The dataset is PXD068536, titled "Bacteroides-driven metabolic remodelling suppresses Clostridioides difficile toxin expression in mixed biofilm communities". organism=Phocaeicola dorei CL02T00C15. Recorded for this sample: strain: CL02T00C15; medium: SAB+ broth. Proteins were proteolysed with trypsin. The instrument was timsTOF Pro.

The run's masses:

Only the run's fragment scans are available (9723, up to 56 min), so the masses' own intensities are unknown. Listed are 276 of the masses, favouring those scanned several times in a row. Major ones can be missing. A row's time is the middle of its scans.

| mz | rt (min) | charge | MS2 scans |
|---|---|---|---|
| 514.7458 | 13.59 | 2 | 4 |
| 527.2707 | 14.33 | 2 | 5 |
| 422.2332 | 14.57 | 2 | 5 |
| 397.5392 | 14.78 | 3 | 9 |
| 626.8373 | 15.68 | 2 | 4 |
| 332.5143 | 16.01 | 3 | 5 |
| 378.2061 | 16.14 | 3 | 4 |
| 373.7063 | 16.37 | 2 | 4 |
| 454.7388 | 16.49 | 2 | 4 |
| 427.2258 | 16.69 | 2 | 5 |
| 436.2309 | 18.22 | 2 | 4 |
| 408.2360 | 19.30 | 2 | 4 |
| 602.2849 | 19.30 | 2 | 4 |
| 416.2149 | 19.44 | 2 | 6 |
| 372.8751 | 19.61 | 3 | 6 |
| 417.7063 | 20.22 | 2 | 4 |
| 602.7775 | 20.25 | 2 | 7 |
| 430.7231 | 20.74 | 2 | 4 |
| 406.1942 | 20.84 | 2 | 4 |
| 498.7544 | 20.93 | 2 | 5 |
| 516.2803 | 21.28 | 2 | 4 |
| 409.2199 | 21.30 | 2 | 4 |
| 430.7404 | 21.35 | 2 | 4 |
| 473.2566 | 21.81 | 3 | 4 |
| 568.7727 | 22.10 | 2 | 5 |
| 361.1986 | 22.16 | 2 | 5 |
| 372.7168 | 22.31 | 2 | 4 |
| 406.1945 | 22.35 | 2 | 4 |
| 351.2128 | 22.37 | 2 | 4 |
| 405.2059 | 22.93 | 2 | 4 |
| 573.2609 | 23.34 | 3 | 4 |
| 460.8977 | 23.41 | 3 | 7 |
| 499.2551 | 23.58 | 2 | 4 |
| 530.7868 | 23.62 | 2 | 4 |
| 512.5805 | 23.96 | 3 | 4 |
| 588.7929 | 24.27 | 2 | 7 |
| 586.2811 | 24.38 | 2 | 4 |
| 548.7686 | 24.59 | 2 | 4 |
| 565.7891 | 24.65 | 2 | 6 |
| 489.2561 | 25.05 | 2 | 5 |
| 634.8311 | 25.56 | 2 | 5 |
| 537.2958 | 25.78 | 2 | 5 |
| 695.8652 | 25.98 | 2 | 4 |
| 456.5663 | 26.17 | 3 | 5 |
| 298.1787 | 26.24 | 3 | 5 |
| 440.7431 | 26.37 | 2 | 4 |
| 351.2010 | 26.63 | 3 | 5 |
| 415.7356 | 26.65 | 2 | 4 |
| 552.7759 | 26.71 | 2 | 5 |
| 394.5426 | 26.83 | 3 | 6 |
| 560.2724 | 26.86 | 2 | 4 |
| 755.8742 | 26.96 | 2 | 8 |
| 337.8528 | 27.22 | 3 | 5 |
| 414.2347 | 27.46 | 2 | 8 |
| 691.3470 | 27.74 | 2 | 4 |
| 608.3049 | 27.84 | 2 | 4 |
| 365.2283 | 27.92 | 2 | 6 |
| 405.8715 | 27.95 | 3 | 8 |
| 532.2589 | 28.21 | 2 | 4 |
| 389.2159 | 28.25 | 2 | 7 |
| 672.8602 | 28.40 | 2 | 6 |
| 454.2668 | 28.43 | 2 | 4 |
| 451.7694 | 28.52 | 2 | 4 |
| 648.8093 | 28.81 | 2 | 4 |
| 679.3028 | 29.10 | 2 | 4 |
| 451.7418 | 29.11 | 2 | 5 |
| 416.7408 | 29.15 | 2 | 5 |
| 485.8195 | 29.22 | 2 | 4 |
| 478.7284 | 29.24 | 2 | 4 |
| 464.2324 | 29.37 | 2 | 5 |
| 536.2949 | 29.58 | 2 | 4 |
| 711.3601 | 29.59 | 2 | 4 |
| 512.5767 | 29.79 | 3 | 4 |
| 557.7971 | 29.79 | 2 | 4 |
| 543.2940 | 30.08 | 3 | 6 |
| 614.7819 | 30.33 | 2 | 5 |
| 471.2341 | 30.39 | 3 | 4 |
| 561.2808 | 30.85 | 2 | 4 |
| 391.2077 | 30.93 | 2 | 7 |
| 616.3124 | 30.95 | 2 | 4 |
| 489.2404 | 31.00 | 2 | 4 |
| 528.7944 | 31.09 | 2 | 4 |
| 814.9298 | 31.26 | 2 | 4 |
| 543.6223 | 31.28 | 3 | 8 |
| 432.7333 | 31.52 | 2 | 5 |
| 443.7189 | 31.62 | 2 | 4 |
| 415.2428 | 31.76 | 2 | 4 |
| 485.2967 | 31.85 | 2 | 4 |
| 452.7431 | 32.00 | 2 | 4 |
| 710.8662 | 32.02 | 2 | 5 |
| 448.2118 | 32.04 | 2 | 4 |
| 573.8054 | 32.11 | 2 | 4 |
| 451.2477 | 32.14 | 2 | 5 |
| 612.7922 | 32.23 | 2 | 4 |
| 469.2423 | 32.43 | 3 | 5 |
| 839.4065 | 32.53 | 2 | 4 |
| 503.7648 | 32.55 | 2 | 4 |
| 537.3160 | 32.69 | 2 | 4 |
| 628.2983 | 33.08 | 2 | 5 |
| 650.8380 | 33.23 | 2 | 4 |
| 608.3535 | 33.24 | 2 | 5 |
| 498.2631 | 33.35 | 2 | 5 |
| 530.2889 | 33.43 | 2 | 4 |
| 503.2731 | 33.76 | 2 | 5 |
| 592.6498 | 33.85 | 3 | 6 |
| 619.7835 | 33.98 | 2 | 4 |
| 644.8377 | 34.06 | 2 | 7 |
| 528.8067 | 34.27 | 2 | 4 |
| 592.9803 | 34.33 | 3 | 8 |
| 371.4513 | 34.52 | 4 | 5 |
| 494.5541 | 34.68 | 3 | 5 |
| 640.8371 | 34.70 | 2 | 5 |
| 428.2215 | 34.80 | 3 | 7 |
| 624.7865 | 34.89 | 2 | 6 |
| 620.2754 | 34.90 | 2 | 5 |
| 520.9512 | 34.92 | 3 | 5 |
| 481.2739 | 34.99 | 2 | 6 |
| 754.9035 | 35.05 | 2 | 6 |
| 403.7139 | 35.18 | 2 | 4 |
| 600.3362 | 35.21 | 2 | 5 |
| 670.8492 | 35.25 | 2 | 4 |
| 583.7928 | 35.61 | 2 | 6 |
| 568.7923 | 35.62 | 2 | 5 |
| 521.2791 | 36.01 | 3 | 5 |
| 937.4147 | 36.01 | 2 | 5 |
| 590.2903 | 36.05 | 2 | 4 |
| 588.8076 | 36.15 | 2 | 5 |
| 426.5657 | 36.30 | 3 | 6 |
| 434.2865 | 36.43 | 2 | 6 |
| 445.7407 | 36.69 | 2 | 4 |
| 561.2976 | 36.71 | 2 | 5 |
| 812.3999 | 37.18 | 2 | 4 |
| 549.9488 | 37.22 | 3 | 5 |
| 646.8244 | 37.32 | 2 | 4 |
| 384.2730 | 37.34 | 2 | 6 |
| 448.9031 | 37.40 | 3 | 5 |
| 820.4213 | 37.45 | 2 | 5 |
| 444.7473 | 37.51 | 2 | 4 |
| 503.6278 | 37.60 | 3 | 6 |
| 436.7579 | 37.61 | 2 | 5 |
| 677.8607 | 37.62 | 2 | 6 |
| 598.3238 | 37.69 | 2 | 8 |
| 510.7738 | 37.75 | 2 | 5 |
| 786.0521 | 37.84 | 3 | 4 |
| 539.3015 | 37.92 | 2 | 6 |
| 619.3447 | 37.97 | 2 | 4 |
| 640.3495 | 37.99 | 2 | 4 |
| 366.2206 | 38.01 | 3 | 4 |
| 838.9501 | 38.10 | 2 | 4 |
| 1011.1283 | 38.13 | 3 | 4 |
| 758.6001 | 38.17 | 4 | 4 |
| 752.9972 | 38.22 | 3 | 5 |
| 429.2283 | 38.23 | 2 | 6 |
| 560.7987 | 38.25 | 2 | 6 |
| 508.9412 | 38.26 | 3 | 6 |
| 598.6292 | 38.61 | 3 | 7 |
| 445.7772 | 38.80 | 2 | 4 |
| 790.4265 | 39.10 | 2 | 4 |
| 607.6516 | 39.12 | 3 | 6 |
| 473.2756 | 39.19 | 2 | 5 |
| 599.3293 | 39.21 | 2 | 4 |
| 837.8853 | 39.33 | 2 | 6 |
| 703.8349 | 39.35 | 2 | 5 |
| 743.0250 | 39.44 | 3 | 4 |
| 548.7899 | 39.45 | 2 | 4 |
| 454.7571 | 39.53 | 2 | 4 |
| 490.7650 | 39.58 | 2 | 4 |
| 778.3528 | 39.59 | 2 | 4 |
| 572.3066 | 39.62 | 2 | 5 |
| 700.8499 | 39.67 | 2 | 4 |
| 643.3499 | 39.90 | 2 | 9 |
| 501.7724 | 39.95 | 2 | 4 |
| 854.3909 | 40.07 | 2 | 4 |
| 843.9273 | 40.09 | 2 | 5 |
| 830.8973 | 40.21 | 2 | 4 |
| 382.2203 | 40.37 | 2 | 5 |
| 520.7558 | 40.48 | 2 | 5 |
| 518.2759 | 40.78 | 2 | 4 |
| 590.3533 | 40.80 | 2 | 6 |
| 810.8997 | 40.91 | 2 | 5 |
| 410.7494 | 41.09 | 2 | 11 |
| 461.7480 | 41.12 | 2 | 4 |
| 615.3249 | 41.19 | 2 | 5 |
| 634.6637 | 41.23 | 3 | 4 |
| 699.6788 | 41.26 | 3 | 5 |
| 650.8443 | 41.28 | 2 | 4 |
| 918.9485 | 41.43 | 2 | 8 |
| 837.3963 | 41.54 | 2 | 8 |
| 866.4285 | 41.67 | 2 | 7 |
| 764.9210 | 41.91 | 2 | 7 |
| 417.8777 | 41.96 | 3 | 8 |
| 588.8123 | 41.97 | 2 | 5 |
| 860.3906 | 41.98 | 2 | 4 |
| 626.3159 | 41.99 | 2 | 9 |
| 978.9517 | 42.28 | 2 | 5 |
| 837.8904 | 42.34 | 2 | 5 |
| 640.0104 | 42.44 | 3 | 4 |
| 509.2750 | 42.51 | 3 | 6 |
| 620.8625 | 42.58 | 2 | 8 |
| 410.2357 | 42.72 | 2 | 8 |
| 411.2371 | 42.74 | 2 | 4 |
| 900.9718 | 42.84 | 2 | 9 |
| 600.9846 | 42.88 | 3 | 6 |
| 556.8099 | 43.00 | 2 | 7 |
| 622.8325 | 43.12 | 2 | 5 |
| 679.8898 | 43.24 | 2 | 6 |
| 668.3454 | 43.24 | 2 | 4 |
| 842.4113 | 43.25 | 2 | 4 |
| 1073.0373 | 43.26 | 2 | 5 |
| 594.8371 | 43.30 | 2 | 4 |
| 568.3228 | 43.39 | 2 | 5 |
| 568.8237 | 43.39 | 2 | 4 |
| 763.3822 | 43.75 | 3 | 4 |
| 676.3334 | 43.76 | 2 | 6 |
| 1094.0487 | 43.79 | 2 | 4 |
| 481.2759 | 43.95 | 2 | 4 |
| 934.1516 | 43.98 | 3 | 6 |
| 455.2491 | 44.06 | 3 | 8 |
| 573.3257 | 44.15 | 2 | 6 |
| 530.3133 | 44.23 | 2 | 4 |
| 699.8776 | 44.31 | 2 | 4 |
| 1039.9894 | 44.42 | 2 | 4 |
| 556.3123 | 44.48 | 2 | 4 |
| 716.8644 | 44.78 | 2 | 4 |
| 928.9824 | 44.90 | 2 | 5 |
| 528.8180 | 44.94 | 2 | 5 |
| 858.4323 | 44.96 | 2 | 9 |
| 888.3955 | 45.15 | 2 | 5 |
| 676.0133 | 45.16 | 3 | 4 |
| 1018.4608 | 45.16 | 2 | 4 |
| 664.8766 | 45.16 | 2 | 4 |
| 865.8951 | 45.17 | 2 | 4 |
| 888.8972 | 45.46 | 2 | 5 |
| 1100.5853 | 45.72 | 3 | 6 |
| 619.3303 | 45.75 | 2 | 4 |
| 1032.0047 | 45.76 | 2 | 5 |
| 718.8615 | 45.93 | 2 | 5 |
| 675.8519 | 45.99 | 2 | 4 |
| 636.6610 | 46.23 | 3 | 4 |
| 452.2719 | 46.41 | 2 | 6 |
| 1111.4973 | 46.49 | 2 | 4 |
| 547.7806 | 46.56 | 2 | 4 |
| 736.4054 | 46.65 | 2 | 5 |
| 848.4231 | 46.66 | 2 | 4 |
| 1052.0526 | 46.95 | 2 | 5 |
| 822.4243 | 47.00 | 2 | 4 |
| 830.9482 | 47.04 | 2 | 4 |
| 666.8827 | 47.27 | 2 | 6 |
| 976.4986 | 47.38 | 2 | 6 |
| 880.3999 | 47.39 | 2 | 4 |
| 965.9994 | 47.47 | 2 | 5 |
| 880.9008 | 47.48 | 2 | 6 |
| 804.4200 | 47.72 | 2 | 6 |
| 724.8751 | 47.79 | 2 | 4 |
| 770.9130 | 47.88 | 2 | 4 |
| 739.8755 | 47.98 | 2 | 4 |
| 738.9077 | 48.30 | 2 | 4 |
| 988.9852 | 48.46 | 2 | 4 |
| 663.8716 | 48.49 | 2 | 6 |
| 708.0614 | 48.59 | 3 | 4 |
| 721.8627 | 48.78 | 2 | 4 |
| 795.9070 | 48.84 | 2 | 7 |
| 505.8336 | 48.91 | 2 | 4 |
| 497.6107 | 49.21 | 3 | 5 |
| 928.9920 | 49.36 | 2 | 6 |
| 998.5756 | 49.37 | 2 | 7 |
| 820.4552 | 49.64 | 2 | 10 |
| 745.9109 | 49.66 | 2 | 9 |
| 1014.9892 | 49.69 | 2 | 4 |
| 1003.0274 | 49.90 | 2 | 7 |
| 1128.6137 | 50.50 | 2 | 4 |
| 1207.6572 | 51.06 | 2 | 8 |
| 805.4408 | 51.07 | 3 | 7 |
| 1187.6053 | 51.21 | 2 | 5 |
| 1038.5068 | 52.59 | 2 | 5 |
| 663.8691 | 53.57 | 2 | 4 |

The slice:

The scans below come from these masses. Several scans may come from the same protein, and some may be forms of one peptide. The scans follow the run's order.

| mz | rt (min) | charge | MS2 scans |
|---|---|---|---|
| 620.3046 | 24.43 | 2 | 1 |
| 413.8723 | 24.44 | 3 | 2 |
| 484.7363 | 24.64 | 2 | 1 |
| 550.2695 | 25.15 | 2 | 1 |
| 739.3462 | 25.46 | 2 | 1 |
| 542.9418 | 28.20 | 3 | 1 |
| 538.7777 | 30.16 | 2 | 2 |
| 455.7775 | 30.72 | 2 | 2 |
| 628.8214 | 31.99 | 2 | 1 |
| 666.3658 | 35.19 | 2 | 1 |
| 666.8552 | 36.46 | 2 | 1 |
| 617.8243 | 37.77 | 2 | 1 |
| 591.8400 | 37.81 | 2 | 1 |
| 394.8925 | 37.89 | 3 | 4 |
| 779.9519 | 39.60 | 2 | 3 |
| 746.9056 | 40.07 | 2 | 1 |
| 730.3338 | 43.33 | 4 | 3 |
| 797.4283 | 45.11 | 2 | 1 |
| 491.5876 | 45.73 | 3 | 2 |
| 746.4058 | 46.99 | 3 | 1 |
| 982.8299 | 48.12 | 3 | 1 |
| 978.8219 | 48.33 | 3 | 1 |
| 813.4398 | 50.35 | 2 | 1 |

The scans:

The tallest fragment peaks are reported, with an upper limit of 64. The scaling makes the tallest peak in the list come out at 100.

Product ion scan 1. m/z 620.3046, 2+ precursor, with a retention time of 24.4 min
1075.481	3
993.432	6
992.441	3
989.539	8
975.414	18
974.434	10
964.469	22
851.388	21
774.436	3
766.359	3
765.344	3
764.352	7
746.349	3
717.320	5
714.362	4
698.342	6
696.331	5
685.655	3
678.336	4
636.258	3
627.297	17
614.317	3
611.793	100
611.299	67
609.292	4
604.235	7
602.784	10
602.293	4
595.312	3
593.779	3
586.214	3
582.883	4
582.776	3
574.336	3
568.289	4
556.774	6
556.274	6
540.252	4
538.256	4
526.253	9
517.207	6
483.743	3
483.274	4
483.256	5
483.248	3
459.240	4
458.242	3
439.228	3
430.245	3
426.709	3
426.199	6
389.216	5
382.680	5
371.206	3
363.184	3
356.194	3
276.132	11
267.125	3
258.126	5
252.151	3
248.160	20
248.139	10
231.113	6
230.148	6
Peak annotations: 248.160 y(2) +TK | 363.184 y(3) +D | 526.253 y(4) +Y | 627.297 y(5) +T | 764.352 y(6) +H | 382.680 y(6) 2+ | 851.388 y(7) +S | 426.199 y(7) 2+ | 964.469 y(8) +I | 556.274 y(9) 2+ +F | 276.132 b(2) +QF | 389.216 b(3) +I | 714.362 b(6) +SHT | 992.441 b(8) +YD | 230.148 y(2)-H2O | 609.292 y(5)-H2O | 746.349 y(6)-H2O | 258.126 b(2)-H2O | 371.206 b(3)-H2O | 458.242 b(4)-H2O | 974.434 b(8)-H2O | 975.414 b(8)-NH3 | 1075.481 b(9)-H2O | 248.139 a(2) | 611.299 parent-H2O 2+ | 611.793 parent-NH3 2+ | 439.228 internal-ISHT | 556.774 y(9) 2+ iso1
Shortlist:
1) QFISHTYDTK: very strong, 99%
From: Lipoprotein (DWW04_02480, A0A0K2HDP7)

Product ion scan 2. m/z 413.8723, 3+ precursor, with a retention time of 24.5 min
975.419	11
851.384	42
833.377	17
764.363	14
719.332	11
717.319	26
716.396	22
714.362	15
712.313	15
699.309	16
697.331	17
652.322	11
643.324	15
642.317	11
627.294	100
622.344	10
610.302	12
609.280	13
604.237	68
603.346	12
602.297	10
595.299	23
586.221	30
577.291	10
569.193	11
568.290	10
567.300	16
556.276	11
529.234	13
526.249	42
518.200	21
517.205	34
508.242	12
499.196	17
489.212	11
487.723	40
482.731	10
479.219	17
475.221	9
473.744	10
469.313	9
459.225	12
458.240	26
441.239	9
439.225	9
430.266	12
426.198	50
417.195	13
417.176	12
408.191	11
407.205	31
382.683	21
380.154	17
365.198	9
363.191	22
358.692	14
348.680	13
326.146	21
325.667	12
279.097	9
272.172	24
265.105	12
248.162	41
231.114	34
The same neutral mass as scan 1, at another charge and at about the same time. Recurring here: that scan's y(3), y(4), y(5), y(6), y(6) 2+, y(7), y(7) 2+ and y(9) 2+.
Peak annotations: 248.162 y(2) +TK | 363.191 y(3) +D | 526.249 y(4) +Y | 627.294 y(5) +T | 764.363 y(6) +H | 382.683 y(6) 2+ | 851.384 y(7) +S | 426.198 y(7) 2+ | 482.731 y(8) 2+ +I | 556.276 y(9) 2+ +F | 714.362 b(6) | 508.242 y(4)-H2O | 609.280 y(5)-H2O | 833.377 y(7)-H2O | 417.195 y(7)-H2O 2+ | 473.744 y(8)-H2O 2+ | 458.240 b(4)-H2O | 459.225 b(4)-NH3 | 595.299 b(5)-H2O | 697.331 b(6)-NH3 | 348.680 b(6)-H2O 2+ | 975.419 b(8)-NH3 | 487.723 b(8)-H2O 2+ | 408.191 parent-NH3 3+ | 279.097 internal-YD | 326.146 internal-SHT | 489.212 internal-SHTY | 517.205 internal-HTYD
Shortlist:
1) QFISHTYDTK: very strong, 99%
From: Lipoprotein (DWW04_02480, A0A0K2HDP7)

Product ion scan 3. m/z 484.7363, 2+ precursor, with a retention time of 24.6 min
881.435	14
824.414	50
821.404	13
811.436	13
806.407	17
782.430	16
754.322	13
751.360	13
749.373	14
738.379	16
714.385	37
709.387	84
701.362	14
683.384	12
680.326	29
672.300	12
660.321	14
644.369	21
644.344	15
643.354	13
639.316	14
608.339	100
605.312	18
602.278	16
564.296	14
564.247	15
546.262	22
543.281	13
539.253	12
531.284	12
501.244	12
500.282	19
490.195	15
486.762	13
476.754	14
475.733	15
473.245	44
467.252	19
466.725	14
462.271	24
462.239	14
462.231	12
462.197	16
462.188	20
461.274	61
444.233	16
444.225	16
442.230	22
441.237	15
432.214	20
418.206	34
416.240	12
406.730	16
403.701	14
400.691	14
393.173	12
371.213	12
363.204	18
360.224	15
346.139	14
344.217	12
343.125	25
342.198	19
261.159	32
Peak annotations: 360.224 y(3) +VNK | 461.274 y(4) +T | 608.339 y(5) +F | 709.387 y(6) +T | 824.414 y(7) +D | 881.435 y(8) +G | 806.407 y(7)-H2O | 403.701 y(7)-H2O 2+ | 432.214 y(8)-H2O 2+ | 343.125 b(4)-H2O | 490.195 b(5)-H2O | 475.733 parent-H2O 2+ | 462.231 internal-FTVN
Shortlist:
1) SGDTFTVNK: very strong, 99%
From: Cell surface protein (E1I98_20405, A0A4R4GDQ8)

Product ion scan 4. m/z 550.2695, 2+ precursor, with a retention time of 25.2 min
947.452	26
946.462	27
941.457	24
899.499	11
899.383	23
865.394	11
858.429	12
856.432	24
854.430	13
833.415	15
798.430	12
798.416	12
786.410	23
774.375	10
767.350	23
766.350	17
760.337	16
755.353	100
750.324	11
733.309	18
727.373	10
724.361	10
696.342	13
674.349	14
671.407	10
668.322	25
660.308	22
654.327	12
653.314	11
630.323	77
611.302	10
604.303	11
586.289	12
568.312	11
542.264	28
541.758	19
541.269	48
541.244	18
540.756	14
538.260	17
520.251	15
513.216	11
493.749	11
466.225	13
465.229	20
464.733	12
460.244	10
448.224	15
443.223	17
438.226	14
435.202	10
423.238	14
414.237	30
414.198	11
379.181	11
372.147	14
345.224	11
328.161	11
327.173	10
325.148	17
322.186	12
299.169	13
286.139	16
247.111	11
Peak annotations: 668.322 y(6) | 755.353 y(7) +S | 854.430 y(8) +V | 941.457 y(9) +S | 767.350 b(8) | 414.198 b(5)-H2O | 541.269 parent-H2O 2+ | 541.758 parent-NH3 2+
Shortlist:
1) TGSVSSTFDAK: very strong, 99%
From: DUF1573 domain-containing protein (CE91St7_22730, A0A076IW76)

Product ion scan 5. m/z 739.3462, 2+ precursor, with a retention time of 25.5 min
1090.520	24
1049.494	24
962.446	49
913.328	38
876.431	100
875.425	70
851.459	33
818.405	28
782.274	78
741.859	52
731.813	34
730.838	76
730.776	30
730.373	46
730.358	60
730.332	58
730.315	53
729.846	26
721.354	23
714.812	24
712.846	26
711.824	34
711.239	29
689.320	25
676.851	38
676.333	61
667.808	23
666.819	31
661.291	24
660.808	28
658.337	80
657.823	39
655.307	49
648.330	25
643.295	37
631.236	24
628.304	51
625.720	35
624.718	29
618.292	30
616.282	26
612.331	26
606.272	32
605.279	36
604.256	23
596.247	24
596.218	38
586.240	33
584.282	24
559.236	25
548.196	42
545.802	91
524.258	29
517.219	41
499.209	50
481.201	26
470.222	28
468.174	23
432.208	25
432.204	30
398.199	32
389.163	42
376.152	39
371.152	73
Peak annotations: 606.272 y(5) | 1049.494 y(9) | 729.846 parent-H2O 2+ | 730.332 parent-NH3 2+
Shortlist:
1) ELNANSEITDKNE as its M+1 isotope: weak, 45%
From: RagB/SusD family nutrient uptake outer membrane protein (F2Y51_05465, A0A4Q5HYQ3), if the peptide is right

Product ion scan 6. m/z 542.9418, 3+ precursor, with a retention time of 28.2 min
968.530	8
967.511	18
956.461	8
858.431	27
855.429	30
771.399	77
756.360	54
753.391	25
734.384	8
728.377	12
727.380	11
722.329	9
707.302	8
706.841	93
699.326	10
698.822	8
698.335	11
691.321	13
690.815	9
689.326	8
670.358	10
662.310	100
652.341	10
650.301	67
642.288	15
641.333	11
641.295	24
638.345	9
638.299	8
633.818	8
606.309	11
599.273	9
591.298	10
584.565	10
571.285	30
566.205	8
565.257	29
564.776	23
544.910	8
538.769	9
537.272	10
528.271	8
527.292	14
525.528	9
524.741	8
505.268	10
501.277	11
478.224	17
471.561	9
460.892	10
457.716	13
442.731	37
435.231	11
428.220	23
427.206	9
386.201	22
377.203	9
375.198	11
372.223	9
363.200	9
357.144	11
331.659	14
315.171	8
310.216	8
Peak annotations: 428.220 y(4) | 527.292 y(5) +V | 641.333 y(6) +N | 756.360 y(7) +D | 855.429 y(8) +V | 956.461 y(9) +T | 650.301 y(13) 2+ | 706.841 y(14) 2+ +I | 471.561 y(14) 3+ | 641.295 y(13)-H2O 2+ | 698.335 y(14)-NH3 2+ | 310.216 b(3)-H2O | 537.272 parent-NH3 3+ | 386.201 internal-TING
Shortlist:
1) LTINGN[Deamidated]GTVDNVSHGK: moderate, 65%
2) LTIN[Deamidated]GNGTVDNVSHGK: very weak, 25%
From: Cell surface protein (E1I98_20405, A0A4R4GDQ8)

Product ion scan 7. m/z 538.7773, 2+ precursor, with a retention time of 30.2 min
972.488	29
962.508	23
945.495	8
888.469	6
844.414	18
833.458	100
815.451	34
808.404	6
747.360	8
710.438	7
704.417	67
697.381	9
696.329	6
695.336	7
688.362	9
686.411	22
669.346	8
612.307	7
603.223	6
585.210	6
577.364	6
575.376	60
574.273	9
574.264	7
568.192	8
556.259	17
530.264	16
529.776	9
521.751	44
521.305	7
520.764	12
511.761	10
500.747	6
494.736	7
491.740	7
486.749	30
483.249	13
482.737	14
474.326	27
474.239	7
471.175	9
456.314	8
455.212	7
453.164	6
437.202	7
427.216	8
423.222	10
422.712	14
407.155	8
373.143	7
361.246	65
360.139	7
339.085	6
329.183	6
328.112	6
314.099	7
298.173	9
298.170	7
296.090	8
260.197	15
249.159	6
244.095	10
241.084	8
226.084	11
Peak annotations: 260.197 y(2) +LK | 361.246 y(3) +T | 474.326 y(4) +L | 575.376 y(5) +T | 704.417 y(6) +E | 833.458 y(7) +E | 962.508 y(8) +E | 244.095 b(2) +NE | 603.223 b(5) +EET | 456.314 y(4)-H2O | 686.411 y(6)-H2O | 815.451 y(7)-H2O | 945.495 y(8)-NH3 | 226.084 b(2)-H2O | 585.210 b(5)-H2O | 529.776 parent-H2O 2+ | 530.264 parent-NH3 2+ | 360.139 internal-EET
Shortlist:
1) NEEETLTLK: very strong, 99%
From: Lipoprotein (DWW04_02480, A0A0K2HDP7)

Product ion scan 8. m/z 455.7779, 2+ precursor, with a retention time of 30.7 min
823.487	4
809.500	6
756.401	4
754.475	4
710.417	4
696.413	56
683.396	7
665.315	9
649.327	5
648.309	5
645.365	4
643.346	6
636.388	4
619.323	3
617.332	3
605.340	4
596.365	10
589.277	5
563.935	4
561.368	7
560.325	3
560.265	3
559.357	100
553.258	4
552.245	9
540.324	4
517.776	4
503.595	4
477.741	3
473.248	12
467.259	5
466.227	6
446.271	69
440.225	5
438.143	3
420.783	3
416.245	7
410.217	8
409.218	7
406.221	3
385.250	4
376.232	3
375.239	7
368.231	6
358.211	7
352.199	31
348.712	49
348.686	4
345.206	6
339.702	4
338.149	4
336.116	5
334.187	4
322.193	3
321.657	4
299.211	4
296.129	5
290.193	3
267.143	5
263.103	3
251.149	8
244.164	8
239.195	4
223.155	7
Peak annotations: 375.239 y(3) +SIR | 446.271 y(4) +A | 559.357 y(5) +L | 696.413 y(6) +H | 348.712 y(6) 2+ | 809.500 y(7) +L | 352.199 b(3) +TLH | 358.211 y(3)-NH3 | 339.702 y(6)-H2O 2+ | 334.187 b(3)-H2O | 605.340 b(6)-H2O | 223.155 internal-LH-CO | 251.149 internal-LH | 409.218 internal-HLAS
Shortlist:
1) TLHLASIR: very strong, 99%
From: Histidine decarboxylase (CE91St7_03630, A0A076J249)

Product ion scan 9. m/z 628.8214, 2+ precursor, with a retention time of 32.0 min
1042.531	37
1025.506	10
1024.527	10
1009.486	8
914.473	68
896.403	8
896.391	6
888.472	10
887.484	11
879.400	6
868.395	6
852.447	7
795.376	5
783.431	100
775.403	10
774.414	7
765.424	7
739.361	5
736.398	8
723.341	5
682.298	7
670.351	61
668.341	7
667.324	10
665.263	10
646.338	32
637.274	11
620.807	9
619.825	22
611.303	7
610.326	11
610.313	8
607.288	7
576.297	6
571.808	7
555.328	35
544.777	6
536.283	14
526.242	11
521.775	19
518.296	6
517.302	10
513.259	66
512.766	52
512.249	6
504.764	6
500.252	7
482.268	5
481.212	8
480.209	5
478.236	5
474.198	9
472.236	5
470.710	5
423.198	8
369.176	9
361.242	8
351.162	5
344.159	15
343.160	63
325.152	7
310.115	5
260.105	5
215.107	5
Peak annotations: 361.242 y(3) +ITK | 555.328 y(5) +GH | 670.351 y(6) +D | 783.431 y(7) +L | 914.473 y(8) +M | 1042.531 y(9) +Q | 521.775 y(9) 2+ | 215.107 b(2) +DV | 343.160 b(3) +Q | 474.198 b(4) +M | 896.391 b(8) | 1009.486 b(9) +I | 765.424 y(7)-H2O | 1024.527 y(9)-H2O | 1025.506 y(9)-NH3 | 512.766 y(9)-H2O 2+ | 513.259 y(9)-NH3 2+ | 325.152 b(3)-H2O | 868.395 a(8) | 619.825 parent-H2O 2+ | 260.105 internal-QM | 310.115 internal-DGH | 423.198 internal-LDGH
Shortlist:
1) DVQMLDGHITK: very strong, 99%
From: PCMD domain-containing protein (RVH45_19965, A0AAE4LX53)

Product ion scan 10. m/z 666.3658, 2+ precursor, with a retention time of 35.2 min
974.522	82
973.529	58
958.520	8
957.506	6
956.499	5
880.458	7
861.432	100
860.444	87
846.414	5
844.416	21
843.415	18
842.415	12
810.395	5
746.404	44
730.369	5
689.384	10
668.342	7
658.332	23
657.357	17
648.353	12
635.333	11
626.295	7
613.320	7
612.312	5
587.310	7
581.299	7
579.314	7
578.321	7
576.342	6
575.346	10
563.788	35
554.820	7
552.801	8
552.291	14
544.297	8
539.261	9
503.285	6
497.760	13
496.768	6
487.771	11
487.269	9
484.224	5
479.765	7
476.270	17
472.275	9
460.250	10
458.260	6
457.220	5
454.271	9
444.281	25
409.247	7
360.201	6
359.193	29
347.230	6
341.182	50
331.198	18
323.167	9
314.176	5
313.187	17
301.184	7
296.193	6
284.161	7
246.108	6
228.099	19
Peak annotations: 347.230 y(3) +LSK | 476.270 y(4) +E | 575.346 y(5) +V | 689.384 y(6) +N | 746.404 y(7) +G | 860.444 y(8) +N | 973.529 y(9) +I | 487.269 y(9) 2+ | 246.108 b(3) +GTS | 359.193 b(4) +I | 472.275 b(5) +I | 458.260 y(4)-H2O | 843.415 y(8)-NH3 | 956.499 y(9)-NH3 | 578.321 y(11)-H2O 2+ | 228.099 b(3)-H2O | 341.182 b(4)-H2O | 454.271 b(5)-H2O | 331.198 a(4) | 444.281 a(5) | 657.357 parent-H2O 2+
Shortlist:
1) GTSIINGNVELSK: very strong, 99%
From: Cell surface protein (E1I98_20405, A0A4R4GDQ8)

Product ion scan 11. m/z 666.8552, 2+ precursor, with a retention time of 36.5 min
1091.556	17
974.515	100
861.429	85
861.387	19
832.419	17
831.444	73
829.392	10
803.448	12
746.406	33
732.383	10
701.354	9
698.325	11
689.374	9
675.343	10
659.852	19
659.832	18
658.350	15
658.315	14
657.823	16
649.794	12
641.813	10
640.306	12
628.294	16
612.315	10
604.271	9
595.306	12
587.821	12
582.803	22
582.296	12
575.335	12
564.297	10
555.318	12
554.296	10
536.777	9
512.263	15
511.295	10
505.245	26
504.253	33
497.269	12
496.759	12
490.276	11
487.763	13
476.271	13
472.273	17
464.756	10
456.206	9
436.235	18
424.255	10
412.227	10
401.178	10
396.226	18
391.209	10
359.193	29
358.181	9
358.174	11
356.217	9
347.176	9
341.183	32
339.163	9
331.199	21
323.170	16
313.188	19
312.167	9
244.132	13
Relative to scan 10, the neutral mass is about 0.98 Da heavier. Shared peaks include scan 10's b(4), b(5), y(4), y(5), y(6) and y(7). Moved by the same mass, divided by the ion's charge: scan 10's y(8) to 861.429, y(9) to 974.515, y(9) 2+ to 487.763.
Peak annotations: 476.271 y(4) | 575.335 y(5) +V | 689.374 y(6) +N | 746.406 y(7) +G | 861.429 y(8) +N[Deamidated] | 974.515 y(9) +I | 487.763 y(9) 2+ | 587.821 y(11) 2+ +SI | 359.193 b(4) | 472.273 b(5) +I | 341.183 b(4)-H2O | 331.199 a(4) | 658.350 parent-NH3 2+
Shortlist:
1) GTSIIN[Deamidated]GNVELSK: very strong, 99%
From: Cell surface protein (E1I98_20405, A0A4R4GDQ8)

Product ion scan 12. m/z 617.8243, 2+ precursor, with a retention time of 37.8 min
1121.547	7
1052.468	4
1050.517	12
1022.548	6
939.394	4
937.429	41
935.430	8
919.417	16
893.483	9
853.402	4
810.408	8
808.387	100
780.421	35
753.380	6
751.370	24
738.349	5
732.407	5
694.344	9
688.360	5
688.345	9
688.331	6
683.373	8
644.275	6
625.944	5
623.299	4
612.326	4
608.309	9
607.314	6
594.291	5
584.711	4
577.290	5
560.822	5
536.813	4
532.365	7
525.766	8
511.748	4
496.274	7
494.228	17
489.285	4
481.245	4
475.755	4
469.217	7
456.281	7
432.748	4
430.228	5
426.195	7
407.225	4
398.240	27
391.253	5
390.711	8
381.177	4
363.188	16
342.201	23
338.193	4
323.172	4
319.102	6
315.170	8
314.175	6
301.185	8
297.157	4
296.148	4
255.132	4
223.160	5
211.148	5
Peak annotations: 363.188 y(3) +SEK | 494.228 y(4) +M | 607.314 y(5) +L | 694.344 y(6) +S | 751.370 y(7) +G | 808.387 y(8) +G | 937.429 y(9) +E | 469.217 y(9) 2+ | 1050.517 y(10) +I | 525.766 y(10) 2+ | 1121.547 y(11) +A | 919.417 y(9)-H2O
Shortlist:
1) LAIEGGSLMSEK: very strong, 99%
From: RagB/SusD family nutrient uptake outer membrane protein (F2Y51_05465, A0A4Q5HYQ3)

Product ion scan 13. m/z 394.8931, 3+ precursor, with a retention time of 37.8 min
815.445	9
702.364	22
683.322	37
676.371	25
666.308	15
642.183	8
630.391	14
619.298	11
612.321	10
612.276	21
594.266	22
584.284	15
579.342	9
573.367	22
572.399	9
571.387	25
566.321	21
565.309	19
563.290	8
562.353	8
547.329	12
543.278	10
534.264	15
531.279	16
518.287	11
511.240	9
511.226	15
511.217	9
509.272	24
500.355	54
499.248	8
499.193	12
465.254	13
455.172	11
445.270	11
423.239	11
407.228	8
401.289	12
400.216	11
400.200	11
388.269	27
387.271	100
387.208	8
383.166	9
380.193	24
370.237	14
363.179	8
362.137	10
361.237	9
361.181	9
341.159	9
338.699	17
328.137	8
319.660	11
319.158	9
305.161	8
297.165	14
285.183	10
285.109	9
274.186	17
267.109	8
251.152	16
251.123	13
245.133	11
Peak annotations: 274.186 y(2) +VR | 387.271 y(3) +L | 500.355 y(4) +L | 571.387 y(5) +A | 251.152 b(2) +IH | 380.193 b(3) +E | 511.240 b(4) +M | 612.276 b(5) +T | 683.322 b(6) +A | 594.266 b(5)-H2O | 584.284 a(5) | 362.137 internal-EMT | 499.193 internal-HEMT
Shortlist:
1) IHEMTALLVR: very strong, 99%
From: Histidine decarboxylase (CE91St7_03630, A0A076J249)

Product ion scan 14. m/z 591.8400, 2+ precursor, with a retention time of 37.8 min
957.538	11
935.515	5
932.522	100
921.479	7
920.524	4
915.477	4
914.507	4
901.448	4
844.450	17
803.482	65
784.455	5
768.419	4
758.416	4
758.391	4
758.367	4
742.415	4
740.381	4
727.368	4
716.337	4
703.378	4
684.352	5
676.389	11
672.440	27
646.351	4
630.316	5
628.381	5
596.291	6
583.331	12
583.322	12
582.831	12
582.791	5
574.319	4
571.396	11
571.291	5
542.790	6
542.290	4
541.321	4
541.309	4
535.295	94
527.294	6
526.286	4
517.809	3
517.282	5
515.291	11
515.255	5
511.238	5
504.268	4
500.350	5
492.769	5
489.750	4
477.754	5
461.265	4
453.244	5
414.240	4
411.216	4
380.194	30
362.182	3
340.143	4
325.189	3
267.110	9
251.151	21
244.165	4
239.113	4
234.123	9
The same neutral mass as scan 13, in a different charge state and at about the same time. Recurring here: scan 13's b(2), b(3), b(4), y(4) and y(5).
Peak annotations: 500.350 y(4) | 571.396 y(5) +A | 672.440 y(6) +T | 803.482 y(7) +M | 932.522 y(8) +E | 535.295 y(9) 2+ +H | 251.151 b(2) +IH | 380.194 b(3) +E | 511.238 b(4) +M | 914.507 y(8)-H2O | 526.286 y(9)-H2O 2+ | 362.182 b(3)-H2O | 582.831 parent-H2O 2+ | 583.322 parent-NH3 2+ | 239.113 internal-HE-CO | 267.110 internal-HE | 583.331 parent-H2O 2+ iso1
Shortlist:
1) IHEMTALLVR: very strong, 99%
From: Histidine decarboxylase (CE91St7_03630, A0A076J249)

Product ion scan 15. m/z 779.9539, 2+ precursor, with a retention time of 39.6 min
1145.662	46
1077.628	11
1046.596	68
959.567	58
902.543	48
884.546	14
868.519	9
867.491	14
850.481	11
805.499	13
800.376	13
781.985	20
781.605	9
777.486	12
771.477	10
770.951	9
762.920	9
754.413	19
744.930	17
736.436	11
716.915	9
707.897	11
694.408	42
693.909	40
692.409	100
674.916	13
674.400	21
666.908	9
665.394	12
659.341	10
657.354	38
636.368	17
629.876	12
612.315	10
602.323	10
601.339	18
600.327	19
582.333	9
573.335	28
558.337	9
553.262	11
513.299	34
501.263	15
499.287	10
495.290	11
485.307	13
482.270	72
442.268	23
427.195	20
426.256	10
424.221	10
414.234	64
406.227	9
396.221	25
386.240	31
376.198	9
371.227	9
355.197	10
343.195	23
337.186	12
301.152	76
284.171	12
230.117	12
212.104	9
Peak annotations: 284.171 y(2) +HK | 482.270 y(4) +PT | 692.409 y(6) +PL | 805.499 y(7) +I | 902.543 y(8) +P | 959.567 y(9) +G | 1046.596 y(10) +S | 1145.662 y(11) +V | 573.335 y(11) 2+ | 629.876 y(12) 2+ +I | 665.394 y(13) 2+ +A | 693.909 y(14) 2+ +G | 230.117 b(3) +ATG | 301.152 b(4) +A | 414.234 b(5) +I | 513.299 b(6) +V | 600.327 b(7) +S | 657.354 b(8) +G | 754.413 b(9) +P | 867.491 b(10) +I | 1077.628 b(12) +PL | 674.400 y(6)-H2O | 884.546 y(8)-H2O | 212.104 b(3)-H2O | 396.221 b(5)-H2O | 495.290 b(6)-H2O | 582.333 b(7)-H2O | 386.240 a(5) | 485.307 a(6) | 770.951 parent-H2O 2+ | 343.195 internal-TGAI | 355.197 internal-SGPI | 371.227 internal-AIVS | 694.408 y(14) 2+ iso1
Shortlist:
1) ATGAIVSGPIPLPTHK: very strong, 99%
From: Small ribosomal subunit protein uS10 (rpsJ, A0A076J376)

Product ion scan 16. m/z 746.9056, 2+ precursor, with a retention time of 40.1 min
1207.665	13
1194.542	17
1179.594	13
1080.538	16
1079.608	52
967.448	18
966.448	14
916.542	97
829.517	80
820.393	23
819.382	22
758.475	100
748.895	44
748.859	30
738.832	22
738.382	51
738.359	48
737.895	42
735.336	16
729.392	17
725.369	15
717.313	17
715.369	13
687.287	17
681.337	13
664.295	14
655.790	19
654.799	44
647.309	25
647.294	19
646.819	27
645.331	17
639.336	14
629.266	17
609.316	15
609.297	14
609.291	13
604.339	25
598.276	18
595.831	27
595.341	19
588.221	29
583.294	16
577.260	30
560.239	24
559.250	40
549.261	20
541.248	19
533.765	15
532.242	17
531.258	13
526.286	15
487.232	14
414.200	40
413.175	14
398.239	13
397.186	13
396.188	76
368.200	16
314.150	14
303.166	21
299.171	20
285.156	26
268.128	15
Peak annotations: 758.475 y(8) | 829.517 y(9) +A | 916.542 y(10) +S | 1079.608 y(11) +Y | 1207.665 y(12) +Q | 604.339 y(12) 2+ | 414.200 b(4) | 577.260 b(5) +Y | 664.295 b(6) +S | 735.336 b(7) +A | 595.341 y(12)-H2O 2+ | 595.831 y(12)-NH3 2+ | 268.128 b(3)-H2O | 396.188 b(4)-H2O | 559.250 b(5)-H2O | 560.239 b(5)-NH3 | 717.313 b(7)-H2O | 737.895 parent-H2O 2+ | 738.382 parent-NH3 2+ | 285.156 internal-GVQ
Shortlist:
1) EGVQYSAGGGTILLK: strong, 90%
From: Glpgli family protein (GKD17_19135, A0A858XRV5)

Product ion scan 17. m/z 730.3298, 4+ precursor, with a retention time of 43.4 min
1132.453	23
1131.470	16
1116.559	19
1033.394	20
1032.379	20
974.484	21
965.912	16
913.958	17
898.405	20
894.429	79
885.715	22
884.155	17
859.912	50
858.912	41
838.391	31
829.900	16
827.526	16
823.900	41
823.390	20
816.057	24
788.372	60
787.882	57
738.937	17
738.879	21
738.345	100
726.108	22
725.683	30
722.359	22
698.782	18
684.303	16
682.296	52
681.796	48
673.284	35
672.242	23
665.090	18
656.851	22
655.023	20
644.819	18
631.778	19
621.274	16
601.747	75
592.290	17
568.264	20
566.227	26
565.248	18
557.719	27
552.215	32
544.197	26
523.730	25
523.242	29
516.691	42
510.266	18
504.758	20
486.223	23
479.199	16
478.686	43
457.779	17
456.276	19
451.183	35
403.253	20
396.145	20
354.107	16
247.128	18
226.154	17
Peak annotations: 523.242 y(8) 2+ | 681.796 y(11) 2+ +TDT | 738.345 y(12) 2+ +I | 787.882 y(13) 2+ +V | 823.390 y(14) 2+ +A | 858.912 y(15) 2+ +A | 894.429 y(16) 2+ +A | 451.183 b(7) 2+ | 1032.379 b(8) +M | 516.691 b(8) 2+ | 566.227 b(9) 2+ +V | 601.747 b(10) 2+ +A | 565.248 y(9)-NH3 2+ | 673.284 y(11)-NH3 2+ | 557.719 b(9)-NH3 2+ | 682.296 y(11) 2+ iso1
Shortlist:
1) NNYEHENMVAAAVITDTHETSEWTR: strong, 90%
From: PCMD domain-containing protein (RVH45_19965, A0AAE4LX53)

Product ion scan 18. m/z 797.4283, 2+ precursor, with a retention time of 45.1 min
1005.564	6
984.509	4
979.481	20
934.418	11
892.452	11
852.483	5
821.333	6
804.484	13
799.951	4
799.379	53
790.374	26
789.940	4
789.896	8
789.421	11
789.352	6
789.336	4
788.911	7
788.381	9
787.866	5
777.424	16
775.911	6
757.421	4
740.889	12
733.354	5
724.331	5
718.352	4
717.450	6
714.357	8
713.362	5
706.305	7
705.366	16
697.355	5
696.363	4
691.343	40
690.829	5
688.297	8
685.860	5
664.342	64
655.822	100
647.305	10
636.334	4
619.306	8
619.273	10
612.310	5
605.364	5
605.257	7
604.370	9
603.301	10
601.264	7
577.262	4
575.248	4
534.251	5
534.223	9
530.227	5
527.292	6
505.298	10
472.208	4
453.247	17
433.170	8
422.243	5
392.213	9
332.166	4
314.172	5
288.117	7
Peak annotations: 392.213 y(4) | 505.298 y(5) +L | 604.370 y(6) +V | 717.450 y(7) +I | 804.484 y(8) +S | 705.366 y(14) 2+ | 740.889 y(15) 2+ +A | 577.262 b(6) | 790.374 b(8) +NV | 696.363 y(14)-H2O 2+ | 788.911 parent-NH3 2+
Shortlist:
1) LAN[Deamidated]GGYNVSIVLSASK: strong, 90%
From: PCMD domain-containing protein (RVH45_19965, A0AAE4LX53)

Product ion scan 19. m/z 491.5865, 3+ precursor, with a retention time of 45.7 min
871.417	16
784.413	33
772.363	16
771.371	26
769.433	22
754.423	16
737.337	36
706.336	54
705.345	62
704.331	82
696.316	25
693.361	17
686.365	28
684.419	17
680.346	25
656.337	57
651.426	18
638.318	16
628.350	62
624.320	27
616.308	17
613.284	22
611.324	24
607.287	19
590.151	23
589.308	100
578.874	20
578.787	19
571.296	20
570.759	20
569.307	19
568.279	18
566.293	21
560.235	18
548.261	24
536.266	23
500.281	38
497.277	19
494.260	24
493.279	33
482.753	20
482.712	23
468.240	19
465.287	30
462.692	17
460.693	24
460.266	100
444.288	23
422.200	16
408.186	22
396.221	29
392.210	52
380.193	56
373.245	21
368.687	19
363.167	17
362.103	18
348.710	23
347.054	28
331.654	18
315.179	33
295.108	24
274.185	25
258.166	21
Peak annotations: 274.185 y(2) +VR | 460.266 y(3) +W | 589.308 y(4) +E | 704.331 y(5) +D | 680.346 y(10) 2+ | 380.193 b(3) +IEH | 493.279 b(4) +L | 656.337 b(5) +Y | 769.433 b(6) +L | 571.296 y(4)-H2O | 638.318 b(5)-H2O | 628.350 a(5)
Shortlist:
1) IEHLYLDEWVR: very strong, 99%
From: GDP-mannose 4,6-dehydratase (gmd, A0A076IPH8)

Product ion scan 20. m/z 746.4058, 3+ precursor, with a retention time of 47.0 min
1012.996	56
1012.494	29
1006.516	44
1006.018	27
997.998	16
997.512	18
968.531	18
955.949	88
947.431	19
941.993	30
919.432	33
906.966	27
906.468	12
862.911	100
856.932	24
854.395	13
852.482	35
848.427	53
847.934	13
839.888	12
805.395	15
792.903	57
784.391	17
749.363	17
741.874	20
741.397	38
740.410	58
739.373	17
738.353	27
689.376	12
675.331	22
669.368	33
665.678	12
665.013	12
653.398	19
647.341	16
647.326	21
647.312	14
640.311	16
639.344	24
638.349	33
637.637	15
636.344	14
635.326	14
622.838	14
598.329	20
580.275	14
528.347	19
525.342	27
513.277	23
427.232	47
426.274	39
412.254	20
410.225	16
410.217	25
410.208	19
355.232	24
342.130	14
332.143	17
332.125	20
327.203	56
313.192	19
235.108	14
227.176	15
Peak annotations: 598.329 y(5) | 669.368 y(6) +A | 740.410 y(7) +A | 792.903 y(14) 2+ | 856.932 y(15) 2+ +Q | 906.468 y(16) 2+ +V | 941.993 y(17) 2+ +A | 1006.018 y(18) 2+ +Q | 227.176 b(2) +II | 355.232 b(3) +Q | 426.274 b(4) +A | 525.342 b(5) +V | 653.398 b(6) +Q | 784.391 y(14)-NH3 2+ | 847.934 y(15)-H2O 2+ | 848.427 y(15)-NH3 2+ | 997.512 y(18)-NH3 2+ | 342.130 internal-PDE | 412.254 internal-IQAV | 427.232 internal-QAVQ | 906.966 y(16) 2+ iso1 | 1006.516 y(18) 2+ iso1
Shortlist:
1) IIQAVQPDEIYNLAAQSHVK: strong, 90%
From: GDP-mannose 4,6-dehydratase (gmd, A0A076IPH8)

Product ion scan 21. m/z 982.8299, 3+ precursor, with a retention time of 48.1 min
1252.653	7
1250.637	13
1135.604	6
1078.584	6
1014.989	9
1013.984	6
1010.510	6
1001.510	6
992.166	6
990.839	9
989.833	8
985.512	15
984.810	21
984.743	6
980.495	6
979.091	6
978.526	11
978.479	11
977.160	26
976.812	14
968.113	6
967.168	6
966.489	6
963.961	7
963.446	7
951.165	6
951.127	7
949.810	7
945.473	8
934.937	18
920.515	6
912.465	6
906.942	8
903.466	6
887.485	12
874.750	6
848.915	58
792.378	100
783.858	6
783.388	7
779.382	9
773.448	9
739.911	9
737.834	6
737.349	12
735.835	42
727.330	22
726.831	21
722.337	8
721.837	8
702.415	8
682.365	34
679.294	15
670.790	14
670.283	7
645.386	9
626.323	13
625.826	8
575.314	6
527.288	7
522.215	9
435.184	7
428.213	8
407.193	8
Peak annotations: 645.386 y(6) | 702.415 y(7) +G | 773.448 y(8) +A | 920.515 y(9) +F | 1078.584 y(11) +GT | 1135.604 y(12) +G | 435.184 b(4) | 522.215 b(5) +S | 679.294 b(13) 2+ | 735.835 b(14) 2+ +L | 792.378 b(15) 2+ +I | 848.915 b(16) 2+ +I | 670.283 b(13)-H2O 2+ | 670.790 b(13)-NH3 2+ | 726.831 b(14)-H2O 2+ | 727.330 b(14)-NH3 2+ | 783.858 b(15)-NH3 2+ | 407.193 a(4) | 976.812 parent-NH3 3+
Shortlist:
1) N[Deamidated]GYVSGTNHQNPSLIINGGTFAGGLNTIK as its M+1 isotope: moderate, 80%
From: Cell surface protein (E1I98_20405, A0A4R4GDQ8), if the peptide is right

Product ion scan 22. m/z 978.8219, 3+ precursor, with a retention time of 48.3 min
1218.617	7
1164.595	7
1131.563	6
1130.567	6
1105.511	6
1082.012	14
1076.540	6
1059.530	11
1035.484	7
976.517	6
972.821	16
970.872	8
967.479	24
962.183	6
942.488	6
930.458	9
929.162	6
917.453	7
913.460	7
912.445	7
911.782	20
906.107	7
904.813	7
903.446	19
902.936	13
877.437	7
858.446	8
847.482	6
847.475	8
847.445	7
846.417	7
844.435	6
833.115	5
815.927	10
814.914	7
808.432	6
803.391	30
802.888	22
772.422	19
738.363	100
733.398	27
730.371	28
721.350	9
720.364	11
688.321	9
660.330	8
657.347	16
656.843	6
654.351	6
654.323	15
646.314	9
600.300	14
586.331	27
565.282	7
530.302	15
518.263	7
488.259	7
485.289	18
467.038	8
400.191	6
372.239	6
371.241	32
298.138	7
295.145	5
Peak annotations: 371.241 y(3) +PVR | 485.289 y(4) +N | 586.331 y(5) +T | 733.398 y(6) +F | 847.445 y(7) +N | 488.259 y(8) 2+ +Q | 1076.540 y(9) +T | 654.323 y(12) 2+ +SGS | 738.363 y(14) 2+ +PA | 802.888 y(15) 2+ +E | 902.936 y(17) 2+ +SI | 1082.012 y(21) 2+ | 530.302 b(5) | 772.422 b(7) +EL | 1059.530 b(10) +TEG | 1130.567 b(11) +A | 972.821 parent-H2O 3+ | 298.138 internal-EPA | 803.391 y(15) 2+ iso1 | 903.446 y(17) 2+ iso1 | 1131.563 b(11) iso1
Shortlist:
1) LAPTFELTEGASIEPASGSTQNFTNPVR: very strong, 99%
From: PCMD domain-containing protein (RVH45_19965, A0AAE4LX53)

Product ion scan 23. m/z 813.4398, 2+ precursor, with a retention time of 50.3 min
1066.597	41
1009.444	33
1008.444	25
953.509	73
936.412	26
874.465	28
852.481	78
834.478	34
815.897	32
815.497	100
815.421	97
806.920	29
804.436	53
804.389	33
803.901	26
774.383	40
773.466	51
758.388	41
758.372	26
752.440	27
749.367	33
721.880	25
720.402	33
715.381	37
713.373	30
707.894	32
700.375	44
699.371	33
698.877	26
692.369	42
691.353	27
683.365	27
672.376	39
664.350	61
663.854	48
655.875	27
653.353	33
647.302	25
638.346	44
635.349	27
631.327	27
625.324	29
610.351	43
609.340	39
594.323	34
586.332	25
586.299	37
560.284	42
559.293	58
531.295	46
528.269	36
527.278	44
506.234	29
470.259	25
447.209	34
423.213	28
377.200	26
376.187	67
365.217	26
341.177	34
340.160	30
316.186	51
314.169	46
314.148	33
Peak annotations: none
Shortlist: no reliable match

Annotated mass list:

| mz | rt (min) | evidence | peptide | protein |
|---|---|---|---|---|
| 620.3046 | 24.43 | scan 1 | QFISHTYDTK | Lipoprotein (A0A0K2HDP7) |
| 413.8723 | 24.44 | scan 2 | QFISHTYDTK | Lipoprotein (A0A0K2HDP7) |
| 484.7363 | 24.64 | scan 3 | SGDTFTVNK | Cell surface protein (A0A4R4GDQ8) |
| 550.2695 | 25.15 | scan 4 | TGSVSSTFDAK | DUF1573 domain-containing protein (A0A076IW76) |
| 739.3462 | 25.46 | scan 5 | ELNANSEITDKNE as its M+1 isotope (only a guess) | RagB/SusD family nutrient uptake outer membrane protein (A0A4Q5HYQ3), if the peptide is right |
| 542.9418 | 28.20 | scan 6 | LTINGN[Deamidated]GTVDNVSHGK (site uncertain) | Cell surface protein (A0A4R4GDQ8) |
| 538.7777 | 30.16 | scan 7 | NEEETLTLK | Lipoprotein (A0A0K2HDP7) |
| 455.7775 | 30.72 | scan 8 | TLHLASIR | Histidine decarboxylase (A0A076J249) |
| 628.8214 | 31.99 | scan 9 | DVQMLDGHITK | PCMD domain-containing protein (A0AAE4LX53) |
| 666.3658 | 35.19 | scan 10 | GTSIINGNVELSK | Cell surface protein (A0A4R4GDQ8) |
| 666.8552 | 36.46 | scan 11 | GTSIIN[Deamidated]GNVELSK | Cell surface protein (A0A4R4GDQ8) |
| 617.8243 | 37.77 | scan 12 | LAIEGGSLMSEK | RagB/SusD family nutrient uptake outer membrane protein (A0A4Q5HYQ3) |
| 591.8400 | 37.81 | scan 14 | IHEMTALLVR | Histidine decarboxylase (A0A076J249) |
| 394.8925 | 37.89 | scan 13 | IHEMTALLVR | Histidine decarboxylase (A0A076J249) |
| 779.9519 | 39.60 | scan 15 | ATGAIVSGPIPLPTHK | rpsJ |
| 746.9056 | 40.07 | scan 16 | EGVQYSAGGGTILLK | Glpgli family protein (A0A858XRV5) |
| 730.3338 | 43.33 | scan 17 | NNYEHENMVAAAVITDTHETSEWTR | PCMD domain-containing protein (A0AAE4LX53) |
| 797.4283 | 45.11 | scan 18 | LAN[Deamidated]GGYNVSIVLSASK | PCMD domain-containing protein (A0AAE4LX53) |
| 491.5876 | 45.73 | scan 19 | IEHLYLDEWVR | gmd |
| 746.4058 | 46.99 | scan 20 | IIQAVQPDEIYNLAAQSHVK | gmd |
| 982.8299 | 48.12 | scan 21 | N[Deamidated]GYVSGTNHQNPSLIINGGTFAGGLNTIK as its M+1 isotope (uncertain) | Cell surface protein (A0A4R4GDQ8), if the peptide is right |
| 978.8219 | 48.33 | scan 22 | LAPTFELTEGASIEPASGSTQNFTNPVR | PCMD domain-containing protein (A0AAE4LX53) |
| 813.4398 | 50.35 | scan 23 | not assigned | - |

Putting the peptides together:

- Scans 1, 2 and 7: 2 peptides of Lipoprotein (DWW04_02480, A0A0K2HDP7). These scans cover residues 36-54 of its 135 residues.
- Scans 3, 6, 10 and 11: 3 peptides of Cell surface protein (E1I98_20405, A0A4R4GDQ8). These scans cover residues 513-521, 525-540 and 879-891 of its 943 residues. Scan 21 may belong here too.
- Scans 8, 13 and 14: 2 peptides of Histidine decarboxylase (CE91St7_03630, A0A076J249). These scans cover residues 159-168 and 174-181 of its 202 residues.
- Scans 9, 17, 18 and 22: 4 peptides of PCMD domain-containing protein (RVH45_19965, A0AAE4LX53). These scans cover residues 75-102, 292-327 and 346-361 of its 388 residues.
- Scans 19 and 20: 2 peptides of GDP-mannose 4,6-dehydratase (gmd, A0A076IPH8). These scans cover residues 44-54 and 78-97 of its 360 residues.